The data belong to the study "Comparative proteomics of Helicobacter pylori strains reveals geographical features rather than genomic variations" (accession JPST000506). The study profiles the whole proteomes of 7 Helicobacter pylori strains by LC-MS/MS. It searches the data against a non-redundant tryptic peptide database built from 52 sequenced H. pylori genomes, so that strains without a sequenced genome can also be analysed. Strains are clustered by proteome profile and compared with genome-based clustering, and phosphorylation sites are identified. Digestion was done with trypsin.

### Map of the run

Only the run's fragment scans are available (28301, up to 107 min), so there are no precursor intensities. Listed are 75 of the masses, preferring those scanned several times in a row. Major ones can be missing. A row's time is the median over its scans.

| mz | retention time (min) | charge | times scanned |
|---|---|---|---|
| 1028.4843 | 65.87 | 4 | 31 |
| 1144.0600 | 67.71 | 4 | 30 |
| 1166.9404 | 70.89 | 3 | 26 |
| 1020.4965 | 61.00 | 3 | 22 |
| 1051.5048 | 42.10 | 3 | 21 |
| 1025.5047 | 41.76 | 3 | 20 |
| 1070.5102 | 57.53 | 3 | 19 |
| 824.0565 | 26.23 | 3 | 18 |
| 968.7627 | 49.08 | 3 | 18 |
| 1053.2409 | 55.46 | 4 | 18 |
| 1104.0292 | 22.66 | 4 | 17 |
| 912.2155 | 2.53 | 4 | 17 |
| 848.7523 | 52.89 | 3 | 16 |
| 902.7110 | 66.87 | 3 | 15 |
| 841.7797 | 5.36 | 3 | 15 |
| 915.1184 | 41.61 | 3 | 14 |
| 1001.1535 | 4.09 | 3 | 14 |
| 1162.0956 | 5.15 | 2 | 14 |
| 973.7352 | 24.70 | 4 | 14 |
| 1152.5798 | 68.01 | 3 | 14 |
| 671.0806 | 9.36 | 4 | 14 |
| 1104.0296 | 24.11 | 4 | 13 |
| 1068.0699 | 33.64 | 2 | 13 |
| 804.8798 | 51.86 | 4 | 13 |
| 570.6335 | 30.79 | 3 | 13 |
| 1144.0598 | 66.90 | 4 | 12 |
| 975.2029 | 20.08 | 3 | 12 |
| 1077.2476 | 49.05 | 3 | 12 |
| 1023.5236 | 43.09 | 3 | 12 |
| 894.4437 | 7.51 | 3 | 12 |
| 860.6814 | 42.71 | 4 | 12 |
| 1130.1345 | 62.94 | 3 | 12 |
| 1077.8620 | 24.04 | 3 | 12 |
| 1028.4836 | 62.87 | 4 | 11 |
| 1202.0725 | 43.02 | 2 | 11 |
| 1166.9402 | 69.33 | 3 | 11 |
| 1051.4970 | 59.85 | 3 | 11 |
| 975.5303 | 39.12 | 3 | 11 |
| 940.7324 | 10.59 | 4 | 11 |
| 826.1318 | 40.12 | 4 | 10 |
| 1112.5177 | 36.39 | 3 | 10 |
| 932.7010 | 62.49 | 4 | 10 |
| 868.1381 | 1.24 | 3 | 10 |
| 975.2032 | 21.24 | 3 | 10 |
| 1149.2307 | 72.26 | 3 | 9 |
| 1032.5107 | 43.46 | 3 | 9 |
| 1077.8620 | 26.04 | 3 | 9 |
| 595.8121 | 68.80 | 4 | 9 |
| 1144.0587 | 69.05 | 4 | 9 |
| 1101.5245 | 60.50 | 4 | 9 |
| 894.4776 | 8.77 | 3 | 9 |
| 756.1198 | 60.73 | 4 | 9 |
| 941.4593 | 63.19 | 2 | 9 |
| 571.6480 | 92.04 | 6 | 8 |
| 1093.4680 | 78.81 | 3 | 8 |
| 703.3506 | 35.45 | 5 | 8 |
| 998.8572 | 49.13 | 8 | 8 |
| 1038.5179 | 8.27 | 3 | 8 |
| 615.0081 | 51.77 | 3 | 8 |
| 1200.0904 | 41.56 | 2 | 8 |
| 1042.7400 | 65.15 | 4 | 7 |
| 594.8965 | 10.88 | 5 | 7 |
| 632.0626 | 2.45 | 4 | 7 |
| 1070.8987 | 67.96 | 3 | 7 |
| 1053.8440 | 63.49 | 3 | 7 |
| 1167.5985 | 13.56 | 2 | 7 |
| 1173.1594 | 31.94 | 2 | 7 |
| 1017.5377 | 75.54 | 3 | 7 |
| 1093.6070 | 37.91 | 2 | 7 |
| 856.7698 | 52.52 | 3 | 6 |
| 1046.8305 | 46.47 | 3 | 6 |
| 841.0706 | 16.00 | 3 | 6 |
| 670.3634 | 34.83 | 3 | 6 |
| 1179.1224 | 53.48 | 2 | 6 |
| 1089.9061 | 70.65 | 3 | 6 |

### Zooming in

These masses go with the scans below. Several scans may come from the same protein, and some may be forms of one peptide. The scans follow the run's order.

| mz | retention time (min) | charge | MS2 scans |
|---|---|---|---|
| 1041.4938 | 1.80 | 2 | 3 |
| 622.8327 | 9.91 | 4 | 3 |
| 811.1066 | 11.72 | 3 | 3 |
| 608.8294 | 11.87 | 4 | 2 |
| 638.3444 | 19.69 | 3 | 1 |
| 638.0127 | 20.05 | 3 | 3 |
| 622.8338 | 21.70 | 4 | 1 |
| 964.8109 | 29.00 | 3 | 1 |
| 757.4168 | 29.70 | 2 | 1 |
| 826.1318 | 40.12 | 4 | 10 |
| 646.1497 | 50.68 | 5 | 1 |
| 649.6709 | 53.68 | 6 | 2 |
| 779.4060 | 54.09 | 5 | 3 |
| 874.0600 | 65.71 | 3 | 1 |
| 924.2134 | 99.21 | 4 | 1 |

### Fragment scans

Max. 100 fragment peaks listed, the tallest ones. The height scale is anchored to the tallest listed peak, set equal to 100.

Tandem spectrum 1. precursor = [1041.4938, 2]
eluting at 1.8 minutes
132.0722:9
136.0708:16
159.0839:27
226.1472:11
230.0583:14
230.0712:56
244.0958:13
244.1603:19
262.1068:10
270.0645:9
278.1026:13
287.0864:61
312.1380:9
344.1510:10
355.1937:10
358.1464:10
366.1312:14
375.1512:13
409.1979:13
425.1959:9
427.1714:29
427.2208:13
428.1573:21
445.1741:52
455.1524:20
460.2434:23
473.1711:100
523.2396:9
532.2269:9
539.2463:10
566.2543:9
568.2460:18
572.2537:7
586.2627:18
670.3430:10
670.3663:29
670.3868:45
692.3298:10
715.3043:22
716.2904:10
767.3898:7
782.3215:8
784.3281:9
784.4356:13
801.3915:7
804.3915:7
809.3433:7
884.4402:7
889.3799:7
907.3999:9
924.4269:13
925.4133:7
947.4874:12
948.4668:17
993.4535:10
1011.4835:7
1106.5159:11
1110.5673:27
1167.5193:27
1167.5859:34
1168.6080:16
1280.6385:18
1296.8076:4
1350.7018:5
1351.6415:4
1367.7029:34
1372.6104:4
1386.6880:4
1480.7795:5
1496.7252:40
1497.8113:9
Suggested sequence: [Carbamidomethyl]-DGGWIESIGYYNPLSEPK
Posterior probability: 0.70
Next best: none in contention
Ions assigned:
ion	m/z
y3-18	355.1937
PLSE internal	427.2208
y4	460.2434
b4	473.1711
b5-18	568.2460
b5	586.2627
y6	670.3868
b6	715.3043
y7-17	767.3898
b7-18	784.3281
y7	784.4356
y8	947.4874
y9	1110.5673
y10	1167.5859
y11	1280.6385
y12	1367.7029
y13	1496.7252

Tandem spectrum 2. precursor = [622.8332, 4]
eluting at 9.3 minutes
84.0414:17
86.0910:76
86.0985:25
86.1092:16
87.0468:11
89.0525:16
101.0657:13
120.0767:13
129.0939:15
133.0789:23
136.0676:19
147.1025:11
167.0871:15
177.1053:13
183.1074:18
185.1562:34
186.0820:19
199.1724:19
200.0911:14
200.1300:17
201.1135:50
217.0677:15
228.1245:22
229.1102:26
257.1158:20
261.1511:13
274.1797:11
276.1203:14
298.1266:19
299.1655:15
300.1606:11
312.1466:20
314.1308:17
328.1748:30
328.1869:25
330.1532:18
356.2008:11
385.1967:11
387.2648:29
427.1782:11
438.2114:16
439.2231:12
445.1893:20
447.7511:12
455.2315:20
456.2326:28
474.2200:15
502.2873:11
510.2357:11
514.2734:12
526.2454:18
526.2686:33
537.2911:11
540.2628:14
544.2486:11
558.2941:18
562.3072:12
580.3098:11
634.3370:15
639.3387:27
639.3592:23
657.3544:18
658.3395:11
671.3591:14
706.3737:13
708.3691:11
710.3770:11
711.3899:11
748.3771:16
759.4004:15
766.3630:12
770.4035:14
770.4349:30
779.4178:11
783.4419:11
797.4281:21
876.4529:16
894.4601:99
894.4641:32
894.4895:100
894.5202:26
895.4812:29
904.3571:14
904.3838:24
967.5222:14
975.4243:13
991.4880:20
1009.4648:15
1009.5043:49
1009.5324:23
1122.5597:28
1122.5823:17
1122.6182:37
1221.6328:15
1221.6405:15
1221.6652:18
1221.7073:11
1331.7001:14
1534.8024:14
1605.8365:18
Suggested sequence: IVDLSEIIANAQVIDPSALAH[Carbamidomethyl]NK
Posterior probability: 0.85
Next best: none in contention
Ions assigned:
ion	m/z
Imm-L/I	86.0985
y3(2+)	228.1245
y2	261.1511
b3	328.1869
y3-17	438.2114
y8-17(2+)	439.2231
y8(2+)	447.7511
y3	455.2315
y4	526.2686
b6-18	639.3387
y5	639.3592
b6	657.3544
y21(3+)	759.4004
b7	770.4349
y7-18	779.4178
y7	797.4281
y8-18	876.4529
y8	894.4895
y9-18	991.4880
y9	1009.5043
y10	1122.5823
b11-17	1122.6182
y11	1221.6652
y12-18	1331.7001
y14	1534.8024
y15	1605.8365

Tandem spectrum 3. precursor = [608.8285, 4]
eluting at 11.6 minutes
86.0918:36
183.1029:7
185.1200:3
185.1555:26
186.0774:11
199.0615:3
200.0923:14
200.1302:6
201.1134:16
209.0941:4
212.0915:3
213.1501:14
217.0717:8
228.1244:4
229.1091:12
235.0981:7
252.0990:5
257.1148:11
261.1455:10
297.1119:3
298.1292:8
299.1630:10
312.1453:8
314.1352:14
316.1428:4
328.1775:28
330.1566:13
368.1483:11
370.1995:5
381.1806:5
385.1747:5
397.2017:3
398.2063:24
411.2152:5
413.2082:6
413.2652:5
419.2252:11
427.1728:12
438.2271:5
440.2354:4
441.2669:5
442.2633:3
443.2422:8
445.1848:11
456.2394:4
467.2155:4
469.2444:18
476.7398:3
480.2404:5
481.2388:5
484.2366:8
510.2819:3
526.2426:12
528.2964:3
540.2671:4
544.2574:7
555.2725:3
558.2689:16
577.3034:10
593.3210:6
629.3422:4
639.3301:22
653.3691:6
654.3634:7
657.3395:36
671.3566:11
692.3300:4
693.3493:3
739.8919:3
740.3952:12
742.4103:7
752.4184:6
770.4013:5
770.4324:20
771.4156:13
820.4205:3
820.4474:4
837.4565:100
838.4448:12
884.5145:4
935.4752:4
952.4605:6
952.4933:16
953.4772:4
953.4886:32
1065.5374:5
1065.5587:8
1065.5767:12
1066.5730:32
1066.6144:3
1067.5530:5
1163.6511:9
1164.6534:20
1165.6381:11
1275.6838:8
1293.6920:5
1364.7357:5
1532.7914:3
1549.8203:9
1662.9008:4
Suggested sequence: IVDLSEIIANAQ[Deamidated]VIDPSALAHNK
Posterior probability: 0.50
Next best: IVDLSEIIAN[Deamidated]AQVIDPSALAHNK (0.35); IVDLSEIIANAQVIDPSALAHNK selected as M+1 (0.15)
Ions assigned (first sequence):
ion	m/z
y3-17	381.1806
y8(2+)	419.2252
b4	441.2669
y4	469.2444
y9(2+)	476.7398
b5	528.2964
b6-18	639.3301
y6	653.3691
b6	657.3395
y14(2+)	739.8919
y7	740.3952
b7-18	752.4184
b7	770.4324
y8-17	820.4205
y8	837.4565
y9-17	935.4752
y9	952.4933
y10	1065.5767
y11	1164.6534
y12-18	1275.6838
y12	1293.6920
y13	1364.7357
y15-17	1532.7914
y15	1549.8203
y16	1662.9008

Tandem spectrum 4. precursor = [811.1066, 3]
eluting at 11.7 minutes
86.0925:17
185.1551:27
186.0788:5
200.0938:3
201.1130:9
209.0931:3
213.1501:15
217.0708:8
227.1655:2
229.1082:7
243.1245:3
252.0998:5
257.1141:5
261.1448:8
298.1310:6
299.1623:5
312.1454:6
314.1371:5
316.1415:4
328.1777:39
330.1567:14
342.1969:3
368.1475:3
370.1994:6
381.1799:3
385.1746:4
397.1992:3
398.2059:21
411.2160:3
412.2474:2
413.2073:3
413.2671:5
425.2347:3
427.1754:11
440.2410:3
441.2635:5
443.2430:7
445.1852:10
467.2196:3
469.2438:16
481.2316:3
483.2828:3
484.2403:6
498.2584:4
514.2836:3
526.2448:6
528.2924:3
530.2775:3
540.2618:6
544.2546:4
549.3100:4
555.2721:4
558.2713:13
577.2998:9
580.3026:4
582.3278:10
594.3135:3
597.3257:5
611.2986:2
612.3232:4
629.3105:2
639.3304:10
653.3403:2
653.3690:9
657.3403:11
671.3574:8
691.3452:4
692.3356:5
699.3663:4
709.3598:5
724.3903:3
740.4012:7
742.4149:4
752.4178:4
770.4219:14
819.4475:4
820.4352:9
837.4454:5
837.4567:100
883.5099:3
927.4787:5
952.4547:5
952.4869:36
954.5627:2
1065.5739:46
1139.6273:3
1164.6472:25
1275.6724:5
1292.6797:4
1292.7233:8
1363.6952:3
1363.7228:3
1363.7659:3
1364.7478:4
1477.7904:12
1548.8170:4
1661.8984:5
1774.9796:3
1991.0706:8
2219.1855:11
Compared with scan 2, this peptide measures about 57.01 Da lighter. The peaks in common include scan 2's b6 and b7. Shifted by that mass: that scan's y9 to 952.4869, y10 to 1065.5739, y11 to 1164.6472, y14 to 1477.7904, y15 to 1548.8170.
Suggested sequence: IVDLSEIIANAQVIDPSALAHNK
Posterior probability: 0.99
Next best: none in contention
Ions assigned:
ion	m/z
VIDP internal	425.2347
b4	441.2635
y4	469.2438
b5	528.2924
y5	582.3278
b6-18	639.3304
y6	653.3690
b6	657.3403
y7	740.4012
b7-18	752.4178
b7	770.4219
y8-18	819.4475
y8-17	820.4352
y8	837.4567
b8	883.5099
y9	952.4869
b9	954.5627
y10	1065.5739
b11	1139.6273
y11	1164.6472
y12-17	1275.6724
y12	1292.6797
y13	1363.7228
y14	1477.7904
y15	1548.8170
y16	1661.8984
y17	1774.9796
y19	1991.0706
y21	2219.1855

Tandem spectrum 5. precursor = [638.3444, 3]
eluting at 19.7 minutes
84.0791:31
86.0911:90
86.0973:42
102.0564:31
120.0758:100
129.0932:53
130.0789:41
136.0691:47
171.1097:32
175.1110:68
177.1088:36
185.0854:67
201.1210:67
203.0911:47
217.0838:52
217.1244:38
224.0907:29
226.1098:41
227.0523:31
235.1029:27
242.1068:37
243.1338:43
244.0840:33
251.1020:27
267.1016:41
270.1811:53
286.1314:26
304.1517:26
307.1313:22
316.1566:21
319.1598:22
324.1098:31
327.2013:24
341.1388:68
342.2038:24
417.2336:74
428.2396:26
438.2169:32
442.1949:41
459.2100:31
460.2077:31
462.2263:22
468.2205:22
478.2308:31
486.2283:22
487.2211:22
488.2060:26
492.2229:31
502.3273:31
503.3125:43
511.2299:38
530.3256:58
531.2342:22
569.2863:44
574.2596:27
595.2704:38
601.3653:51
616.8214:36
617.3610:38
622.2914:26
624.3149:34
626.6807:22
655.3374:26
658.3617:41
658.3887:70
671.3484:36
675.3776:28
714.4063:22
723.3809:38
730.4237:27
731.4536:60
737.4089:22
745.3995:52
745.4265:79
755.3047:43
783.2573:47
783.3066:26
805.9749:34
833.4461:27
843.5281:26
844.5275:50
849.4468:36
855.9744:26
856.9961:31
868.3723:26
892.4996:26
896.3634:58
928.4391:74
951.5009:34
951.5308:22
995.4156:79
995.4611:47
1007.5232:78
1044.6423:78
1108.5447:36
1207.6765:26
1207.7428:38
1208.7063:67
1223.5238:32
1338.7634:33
Suggested sequence: unassigned

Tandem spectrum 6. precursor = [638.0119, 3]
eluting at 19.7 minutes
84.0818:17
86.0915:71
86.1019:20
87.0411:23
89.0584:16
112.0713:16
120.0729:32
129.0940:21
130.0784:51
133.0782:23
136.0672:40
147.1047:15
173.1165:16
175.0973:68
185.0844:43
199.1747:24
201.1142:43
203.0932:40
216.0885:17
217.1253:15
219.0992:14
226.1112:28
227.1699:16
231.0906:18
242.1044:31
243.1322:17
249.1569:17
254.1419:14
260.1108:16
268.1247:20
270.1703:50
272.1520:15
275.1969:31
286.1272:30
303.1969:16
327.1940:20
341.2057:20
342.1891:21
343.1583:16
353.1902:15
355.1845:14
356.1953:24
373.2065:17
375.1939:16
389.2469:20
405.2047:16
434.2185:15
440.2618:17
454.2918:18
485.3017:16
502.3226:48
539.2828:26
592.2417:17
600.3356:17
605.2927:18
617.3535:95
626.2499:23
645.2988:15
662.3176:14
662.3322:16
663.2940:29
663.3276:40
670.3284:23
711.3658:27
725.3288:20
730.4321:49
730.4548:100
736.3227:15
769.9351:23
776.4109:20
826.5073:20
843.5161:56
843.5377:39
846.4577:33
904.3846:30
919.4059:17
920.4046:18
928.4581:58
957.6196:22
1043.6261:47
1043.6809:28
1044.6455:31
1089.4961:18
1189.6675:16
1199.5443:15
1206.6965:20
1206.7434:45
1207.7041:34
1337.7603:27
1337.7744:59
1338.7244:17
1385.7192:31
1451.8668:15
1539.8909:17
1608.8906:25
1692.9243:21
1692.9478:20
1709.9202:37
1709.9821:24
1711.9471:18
Suggested sequence: TTTASLMYSLLLDLNKK
Posterior probability: 0.99
Next best: none in contention
Ions assigned:
ion	m/z
DLN internal	343.1583
TASL internal	373.2065
b4	375.1939
y3	389.2469
y4-17	485.3017
y4	502.3226
y5-17	600.3356
y5	617.3535
y6	730.4548
y7-17	826.5073
y7	843.5377
y15-18(2+)	846.4577
y9	1043.6261
y10-17	1189.6675
y10	1206.6965
y11	1337.7603
y14	1608.8906
y15-17	1692.9243
y15	1709.9202

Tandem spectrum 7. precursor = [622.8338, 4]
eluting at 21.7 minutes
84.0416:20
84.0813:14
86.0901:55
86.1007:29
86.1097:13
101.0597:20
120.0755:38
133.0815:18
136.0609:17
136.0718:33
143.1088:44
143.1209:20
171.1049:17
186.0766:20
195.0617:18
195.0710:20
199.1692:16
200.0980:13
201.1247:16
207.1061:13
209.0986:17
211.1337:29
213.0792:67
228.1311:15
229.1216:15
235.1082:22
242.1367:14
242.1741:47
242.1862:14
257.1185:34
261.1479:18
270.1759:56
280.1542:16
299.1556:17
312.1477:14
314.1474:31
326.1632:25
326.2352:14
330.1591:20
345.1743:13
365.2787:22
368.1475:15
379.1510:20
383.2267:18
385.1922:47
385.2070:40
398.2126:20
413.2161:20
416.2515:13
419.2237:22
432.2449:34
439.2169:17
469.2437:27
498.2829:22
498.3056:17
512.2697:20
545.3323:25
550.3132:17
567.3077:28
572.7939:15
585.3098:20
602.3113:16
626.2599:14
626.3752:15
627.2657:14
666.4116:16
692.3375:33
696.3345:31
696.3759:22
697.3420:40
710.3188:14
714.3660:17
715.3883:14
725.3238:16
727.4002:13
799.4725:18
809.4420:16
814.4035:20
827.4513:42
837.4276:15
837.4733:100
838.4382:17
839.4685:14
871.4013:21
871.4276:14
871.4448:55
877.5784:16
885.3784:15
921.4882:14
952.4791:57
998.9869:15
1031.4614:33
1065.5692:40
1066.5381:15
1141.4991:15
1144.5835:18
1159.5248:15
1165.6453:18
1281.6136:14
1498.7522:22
Suggested sequence: [Carbamidomethyl]-IVDLSEIIANAQVIDPSALAHNK
Posterior probability: 0.35
Next best: none in contention
Ions assigned:
ion	m/z
Imm-K-17	84.0813
a2	242.1862
b2	270.1759
NAQ internal	314.1474
b3	385.2070
y3	398.2126
NAQV internal	413.2161
y4	469.2437
b4	498.2829
b5-18	567.3077
b6	714.3660
b7-18	809.4420
b7	827.4513
y8	837.4733
y9	952.4791
y10	1065.5692

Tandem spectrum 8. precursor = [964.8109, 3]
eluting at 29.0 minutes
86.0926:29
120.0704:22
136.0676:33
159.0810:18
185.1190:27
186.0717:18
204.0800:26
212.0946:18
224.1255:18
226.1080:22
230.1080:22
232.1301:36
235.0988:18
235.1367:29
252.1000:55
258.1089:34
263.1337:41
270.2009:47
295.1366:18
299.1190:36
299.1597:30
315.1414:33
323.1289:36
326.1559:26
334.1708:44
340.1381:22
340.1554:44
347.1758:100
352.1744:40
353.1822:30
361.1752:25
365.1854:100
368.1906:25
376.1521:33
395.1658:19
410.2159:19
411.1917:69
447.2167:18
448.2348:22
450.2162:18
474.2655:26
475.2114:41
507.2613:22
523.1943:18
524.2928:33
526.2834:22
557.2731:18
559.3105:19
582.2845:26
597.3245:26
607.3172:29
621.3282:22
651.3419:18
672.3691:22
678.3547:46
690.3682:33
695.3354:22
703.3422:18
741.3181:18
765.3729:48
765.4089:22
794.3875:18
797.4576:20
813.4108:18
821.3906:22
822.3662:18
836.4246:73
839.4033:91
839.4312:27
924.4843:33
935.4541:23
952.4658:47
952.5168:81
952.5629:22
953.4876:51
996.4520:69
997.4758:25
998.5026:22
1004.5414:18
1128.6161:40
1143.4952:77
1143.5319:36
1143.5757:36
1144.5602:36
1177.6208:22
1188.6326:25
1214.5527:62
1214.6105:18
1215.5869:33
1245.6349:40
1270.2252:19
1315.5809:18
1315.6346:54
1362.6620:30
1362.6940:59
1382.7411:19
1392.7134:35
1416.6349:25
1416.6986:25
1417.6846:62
Suggested sequence: HNIPYDVLPGANALTTAFC[Carbamidomethyl]ASGFLEGR selected as M+1
Posterior probability: 0.90
Next best: none in contention
Ions assigned:
ion	m/z
b3-18	347.1758
PYD internal	376.1521
y4	474.2655
y5	621.3282
y6	678.3547
y14(2+)	765.3729
b7-18	821.3906
b7-17	822.3662
y8	836.4246
b7	839.4033
b16(2+)	839.4312
b8-17	935.4541
y9	996.4520
y10	1143.5319
y11	1214.5527
y23(2+)	1215.5869
b13	1362.6940
y13	1416.6349

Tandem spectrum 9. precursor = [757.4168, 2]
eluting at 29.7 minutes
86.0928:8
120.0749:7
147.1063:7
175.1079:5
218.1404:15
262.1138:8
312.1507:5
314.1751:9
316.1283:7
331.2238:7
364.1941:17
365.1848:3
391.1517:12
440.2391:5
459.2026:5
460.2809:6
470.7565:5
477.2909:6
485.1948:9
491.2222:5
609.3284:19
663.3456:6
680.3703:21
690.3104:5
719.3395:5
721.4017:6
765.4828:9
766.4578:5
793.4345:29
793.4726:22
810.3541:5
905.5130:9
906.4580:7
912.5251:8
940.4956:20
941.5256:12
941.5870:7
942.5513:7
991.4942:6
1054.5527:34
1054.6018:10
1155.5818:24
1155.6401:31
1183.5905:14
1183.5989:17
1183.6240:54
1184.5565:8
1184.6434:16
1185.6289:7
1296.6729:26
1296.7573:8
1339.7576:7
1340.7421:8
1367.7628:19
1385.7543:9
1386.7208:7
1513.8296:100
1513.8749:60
Suggested sequence: [Gln->pyro-Glu]-QLRLDAIFNEIAK
Posterior probability: 0.75
Next best: [Gln->pyro-Glu]-QLRLDALFNEIAK (0.25)
The sequence fits with Ile and with Leu.
Ions assigned (first sequence):
ion	m/z
b3-17	364.1941
y4	460.2809
b8(2+)	470.7565
b4-17	477.2909
b5	609.3284
b6-17	663.3456
b6	680.3703
y6	721.4017
y8	905.5130
b9	1054.5527
b10	1183.5989
b11	1296.6729
y12-17	1385.7543
parent	1513.8296

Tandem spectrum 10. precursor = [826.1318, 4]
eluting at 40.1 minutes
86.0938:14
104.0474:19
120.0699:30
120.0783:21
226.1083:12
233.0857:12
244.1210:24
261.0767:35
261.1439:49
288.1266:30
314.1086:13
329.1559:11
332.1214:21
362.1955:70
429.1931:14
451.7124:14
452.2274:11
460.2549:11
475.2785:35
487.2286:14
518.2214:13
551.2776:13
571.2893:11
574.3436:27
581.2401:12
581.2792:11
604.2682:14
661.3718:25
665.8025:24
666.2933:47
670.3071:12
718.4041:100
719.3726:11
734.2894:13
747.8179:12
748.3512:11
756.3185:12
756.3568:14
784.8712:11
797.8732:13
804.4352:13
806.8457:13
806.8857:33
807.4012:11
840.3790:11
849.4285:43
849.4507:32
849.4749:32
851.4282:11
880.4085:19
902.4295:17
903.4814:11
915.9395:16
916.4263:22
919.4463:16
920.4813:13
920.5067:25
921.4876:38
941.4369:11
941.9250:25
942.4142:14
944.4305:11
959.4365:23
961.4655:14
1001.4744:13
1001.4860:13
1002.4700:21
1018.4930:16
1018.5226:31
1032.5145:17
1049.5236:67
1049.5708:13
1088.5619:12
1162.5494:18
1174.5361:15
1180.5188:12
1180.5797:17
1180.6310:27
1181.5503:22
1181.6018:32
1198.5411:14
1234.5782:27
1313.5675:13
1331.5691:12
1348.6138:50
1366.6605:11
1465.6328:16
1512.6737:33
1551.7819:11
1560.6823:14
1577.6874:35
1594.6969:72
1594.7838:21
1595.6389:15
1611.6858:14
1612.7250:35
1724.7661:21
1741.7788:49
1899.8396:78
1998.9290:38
Suggested sequence: no confident match

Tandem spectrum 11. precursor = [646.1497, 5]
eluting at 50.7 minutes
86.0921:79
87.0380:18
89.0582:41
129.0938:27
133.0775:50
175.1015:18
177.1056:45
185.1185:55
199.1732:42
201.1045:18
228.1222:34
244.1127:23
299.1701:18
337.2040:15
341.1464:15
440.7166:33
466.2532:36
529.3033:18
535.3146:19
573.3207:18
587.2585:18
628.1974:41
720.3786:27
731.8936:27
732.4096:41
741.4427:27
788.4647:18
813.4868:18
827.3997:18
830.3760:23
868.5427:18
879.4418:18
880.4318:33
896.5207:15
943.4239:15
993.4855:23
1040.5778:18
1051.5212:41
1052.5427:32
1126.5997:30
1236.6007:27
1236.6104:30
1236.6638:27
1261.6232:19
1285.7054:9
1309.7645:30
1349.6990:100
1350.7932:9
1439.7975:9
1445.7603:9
Suggested sequence: AILNALENLKDDEVLLILGKGDENTQIFK
Posterior probability: 0.90
Next best: none in contention
Ions assigned:
ion	m/z
LNA internal	299.1701
y4	535.3146
b13(2+)	720.3786
y13(2+)	731.8936
y6-18	732.4096
y7	879.4418
y9	1051.5212
y11	1236.6104
y12	1349.6990
y13-17	1445.7603

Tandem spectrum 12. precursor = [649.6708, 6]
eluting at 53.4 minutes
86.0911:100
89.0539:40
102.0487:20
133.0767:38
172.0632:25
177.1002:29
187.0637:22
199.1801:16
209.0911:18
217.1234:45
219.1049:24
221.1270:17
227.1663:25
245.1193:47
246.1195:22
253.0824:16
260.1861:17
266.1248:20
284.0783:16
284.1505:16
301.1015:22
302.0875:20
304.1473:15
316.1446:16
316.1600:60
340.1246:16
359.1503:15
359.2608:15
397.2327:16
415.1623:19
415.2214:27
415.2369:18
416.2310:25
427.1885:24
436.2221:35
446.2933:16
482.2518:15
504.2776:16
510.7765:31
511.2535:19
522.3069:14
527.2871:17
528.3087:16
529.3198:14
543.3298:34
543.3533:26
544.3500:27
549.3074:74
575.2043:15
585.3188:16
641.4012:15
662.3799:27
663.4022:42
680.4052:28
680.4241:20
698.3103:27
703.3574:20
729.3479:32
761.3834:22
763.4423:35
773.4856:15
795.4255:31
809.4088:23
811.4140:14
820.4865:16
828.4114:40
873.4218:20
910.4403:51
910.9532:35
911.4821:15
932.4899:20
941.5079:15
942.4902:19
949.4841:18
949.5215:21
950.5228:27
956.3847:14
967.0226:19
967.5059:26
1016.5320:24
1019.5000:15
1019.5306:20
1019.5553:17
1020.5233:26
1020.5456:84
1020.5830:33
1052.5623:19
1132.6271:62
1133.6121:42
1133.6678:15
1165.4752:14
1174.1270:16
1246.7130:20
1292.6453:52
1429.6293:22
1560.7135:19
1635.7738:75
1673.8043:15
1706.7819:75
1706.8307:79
Suggested sequence: GLGHAILTGEALIGNEPFAVILADDLC[Carbamidomethyl]ISHDHPSVLK
Posterior probability: 0.99
Next best: none in contention
Ions assigned:
ion	m/z
GHA internal	266.1248
SHD internal	340.1246
y3	359.2608
b5	436.2221
y4	446.2933
b11(2+)	510.7765
y5	543.3533
b6	549.3074
PFAVIL internal	641.4012
y6	680.4052
y12(2+)	703.3574
b8	763.4423
y7	795.4255
y16(2+)	910.4403
y8	932.4899
b10	949.5215
y18(2+)	1016.5320
y9	1019.5306
b11	1020.5456
y10	1132.6271
b12	1133.6121
y21(2+)	1174.1270
b13	1246.7130
y11	1292.6453
y14	1635.7738
y15	1706.8307

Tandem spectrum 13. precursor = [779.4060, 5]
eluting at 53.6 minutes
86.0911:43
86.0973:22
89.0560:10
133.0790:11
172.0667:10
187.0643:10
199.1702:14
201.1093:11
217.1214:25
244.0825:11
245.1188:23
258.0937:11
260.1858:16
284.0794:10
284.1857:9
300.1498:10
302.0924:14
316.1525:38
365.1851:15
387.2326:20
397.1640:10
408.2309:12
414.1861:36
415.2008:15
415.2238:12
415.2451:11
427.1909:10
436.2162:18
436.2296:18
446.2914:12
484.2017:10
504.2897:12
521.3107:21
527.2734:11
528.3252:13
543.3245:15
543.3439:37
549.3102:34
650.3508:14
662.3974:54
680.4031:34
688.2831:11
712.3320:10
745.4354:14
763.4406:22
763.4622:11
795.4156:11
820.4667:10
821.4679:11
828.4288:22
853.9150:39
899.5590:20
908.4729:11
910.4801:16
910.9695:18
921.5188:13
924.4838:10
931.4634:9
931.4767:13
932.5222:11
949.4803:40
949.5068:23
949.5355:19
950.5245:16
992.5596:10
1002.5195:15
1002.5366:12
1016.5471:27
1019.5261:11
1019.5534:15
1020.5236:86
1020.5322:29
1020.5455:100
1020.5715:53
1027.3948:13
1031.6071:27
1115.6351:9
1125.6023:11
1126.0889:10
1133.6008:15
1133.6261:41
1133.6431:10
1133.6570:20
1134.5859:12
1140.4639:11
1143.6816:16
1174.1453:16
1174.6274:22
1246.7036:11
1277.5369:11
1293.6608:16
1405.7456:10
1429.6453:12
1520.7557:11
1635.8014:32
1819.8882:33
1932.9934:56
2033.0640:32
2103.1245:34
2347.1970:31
Same neutral mass as scan 12, at another charge and at about the same time. Recurring here: scan 12's b12, b13, y4, y5, y6, y9, y14 and y18(2+).
Suggested sequence: GLGHAILTGEALIGNEPFAVILADDLC[Carbamidomethyl]ISHDHPSVLK
Posterior probability: 0.99
Next best: none in contention
Ions assigned:
ion	m/z
Imm-L/I	86.0973
b5	436.2296
y4	446.2914
y5	543.3439
b6	549.3102
b7	662.3974
y6	680.4031
b8-18	745.4354
b8	763.4406
b9	820.4667
y15(2+)	853.9150
a10	921.5188
b19(2+)	931.4767
b10	949.5068
y9-17	1002.5195
b11-18	1002.5366
y18(2+)	1016.5471
y9	1019.5261
b11	1020.5455
b12-18	1115.6351
y20(2+)	1125.6023
b12	1133.6261
b13	1246.7036
y12	1405.7456
y13	1520.7557
y14	1635.8014
y16	1819.8882
y17	1932.9934
y19	2103.1245
y21	2347.1970

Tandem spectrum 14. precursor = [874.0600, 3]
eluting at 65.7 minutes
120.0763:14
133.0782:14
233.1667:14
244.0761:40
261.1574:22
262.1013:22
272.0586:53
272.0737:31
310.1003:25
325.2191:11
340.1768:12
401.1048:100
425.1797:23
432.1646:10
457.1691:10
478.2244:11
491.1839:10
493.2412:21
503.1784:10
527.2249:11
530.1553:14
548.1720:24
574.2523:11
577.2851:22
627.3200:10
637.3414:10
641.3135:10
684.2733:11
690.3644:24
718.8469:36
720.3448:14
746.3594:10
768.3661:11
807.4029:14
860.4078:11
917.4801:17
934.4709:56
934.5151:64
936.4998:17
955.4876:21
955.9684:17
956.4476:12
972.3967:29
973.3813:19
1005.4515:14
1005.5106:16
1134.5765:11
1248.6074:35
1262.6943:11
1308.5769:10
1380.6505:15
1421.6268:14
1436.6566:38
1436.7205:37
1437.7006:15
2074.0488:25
Suggested sequence: [Gln->pyro-Glu]-QC[Carbamidomethyl]EFYNFLVGMNEAPFIC[Carbamidomethyl]NRK
Posterior probability: 0.99
Next best: none in contention
Ions assigned:
ion	m/z
a2	244.0761
b2	272.0737
b3	401.1048
FYN internal	425.1797
b4	548.1720
y4	577.2851
y5	690.3644
y12(2+)	718.8469
y13(2+)	768.3661
y7-17	917.4801
y7	934.4709
y16(2+)	955.4876
y8	1005.5106
y9	1134.5765
y10	1248.6074
y12	1436.6566

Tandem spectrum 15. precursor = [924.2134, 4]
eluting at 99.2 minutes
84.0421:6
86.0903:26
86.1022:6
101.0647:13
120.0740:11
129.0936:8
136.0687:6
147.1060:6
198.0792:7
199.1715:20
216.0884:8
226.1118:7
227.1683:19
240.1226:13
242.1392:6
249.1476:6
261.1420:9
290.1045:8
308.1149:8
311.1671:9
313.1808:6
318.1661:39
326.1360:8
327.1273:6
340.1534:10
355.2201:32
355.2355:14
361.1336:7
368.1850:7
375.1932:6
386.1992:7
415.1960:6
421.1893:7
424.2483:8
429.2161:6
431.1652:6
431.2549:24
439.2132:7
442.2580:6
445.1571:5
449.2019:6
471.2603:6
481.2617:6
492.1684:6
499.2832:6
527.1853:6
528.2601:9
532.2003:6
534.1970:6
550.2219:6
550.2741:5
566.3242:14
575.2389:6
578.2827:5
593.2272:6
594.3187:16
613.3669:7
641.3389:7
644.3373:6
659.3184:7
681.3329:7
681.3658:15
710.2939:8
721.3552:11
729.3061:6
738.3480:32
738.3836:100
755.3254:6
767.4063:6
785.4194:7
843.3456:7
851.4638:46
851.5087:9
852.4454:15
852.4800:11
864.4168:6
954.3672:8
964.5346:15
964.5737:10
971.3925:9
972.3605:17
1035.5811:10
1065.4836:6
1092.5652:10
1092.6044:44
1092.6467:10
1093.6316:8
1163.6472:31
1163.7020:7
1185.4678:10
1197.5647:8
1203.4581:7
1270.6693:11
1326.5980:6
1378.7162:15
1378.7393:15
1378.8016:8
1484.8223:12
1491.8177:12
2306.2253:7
Suggested sequence: LIQPNN[Deamidated]GGSGGSNESSGFGLGSAILGSAAGAILGSYIGNK
Posterior probability: 0.65
Next best: LIQPN[Deamidated]NGGSGGSNESSGFGLGSAILGSAAGAILGSYIGNK (0.05); LIQPNNGGSGGSN[Deamidated]ESSGFGLGSAILGSAAGAILGSYIGNK (0.05)
The site of the modification is ambiguous.
Ions assigned (first sequence):
ion	m/z
b3	355.2355
ESSG internal	361.1336
y4	431.2549
b5	566.3242
y5	594.3187
b6	681.3658
b7-17	721.3552
b7	738.3836
y8	851.4638
b9-18	864.4168
y9	964.5346
y10	1035.5811
b12-18	1065.4836
y11	1092.6044
y12	1163.6472
b13	1197.5647
b14	1326.5980
y15	1378.7393
y16	1491.8177

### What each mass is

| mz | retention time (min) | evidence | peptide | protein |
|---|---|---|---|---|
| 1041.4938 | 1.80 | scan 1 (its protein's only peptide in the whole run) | [Carbamidomethyl]-DGGWIESIGYYNPLSEPK (uncertain) | rpsP, if the peptide is right (rests on one peptide) |
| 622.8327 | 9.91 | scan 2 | IVDLSEIIANAQVIDPSALAH[Carbamidomethyl]NK | greA |
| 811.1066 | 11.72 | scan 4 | IVDLSEIIANAQVIDPSALAHNK | greA |
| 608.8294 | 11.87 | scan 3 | IVDLSEIIANAQ[Deamidated]VIDPSALAHNK (modification uncertain) | greA |
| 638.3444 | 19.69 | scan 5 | unassigned | - |
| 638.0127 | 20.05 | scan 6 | TTTASLMYSLLLDLNKK | murE |
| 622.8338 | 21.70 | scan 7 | [Carbamidomethyl]-IVDLSEIIANAQVIDPSALAHNK (only a guess) | greA, if the peptide is right |
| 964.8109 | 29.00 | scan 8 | HNIPYDVLPGANALTTAFC[Carbamidomethyl]ASGFLEGR selected as M+1 | rsmI |
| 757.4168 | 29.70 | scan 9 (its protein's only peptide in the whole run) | [Gln->pyro-Glu]-QLRLDAIFNEIAK (I or L uncertain) | rbfA (rests on one peptide) |
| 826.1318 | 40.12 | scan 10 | unassigned | - |
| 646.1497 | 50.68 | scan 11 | AILNALENLKDDEVLLILGKGDENTQIFK | a variant or close relative of murE |
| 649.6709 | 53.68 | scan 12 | GLGHAILTGEALIGNEPFAVILADDLC[Carbamidomethyl]ISHDHPSVLK | galU |
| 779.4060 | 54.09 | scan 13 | GLGHAILTGEALIGNEPFAVILADDLC[Carbamidomethyl]ISHDHPSVLK | galU |
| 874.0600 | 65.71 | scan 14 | [Gln->pyro-Glu]-QC[Carbamidomethyl]EFYNFLVGMNEAPFIC[Carbamidomethyl]NRK | cagE |
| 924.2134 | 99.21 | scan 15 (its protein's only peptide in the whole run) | LIQPNN[Deamidated]GGSGGSNESSGFGLGSAILGSAAGAILGSYIGNK (uncertain) | a variant or close relative of HP_0232, if the peptide is right (rests on one peptide) |

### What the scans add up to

- Scans 6 and 11: 2 peptides of UDP-N-acetylmuramoyl-L-alanyl-D-glutamate--2,6-diaminopimelate ligase (murE, A0AAE7PGN0) or of its close relatives.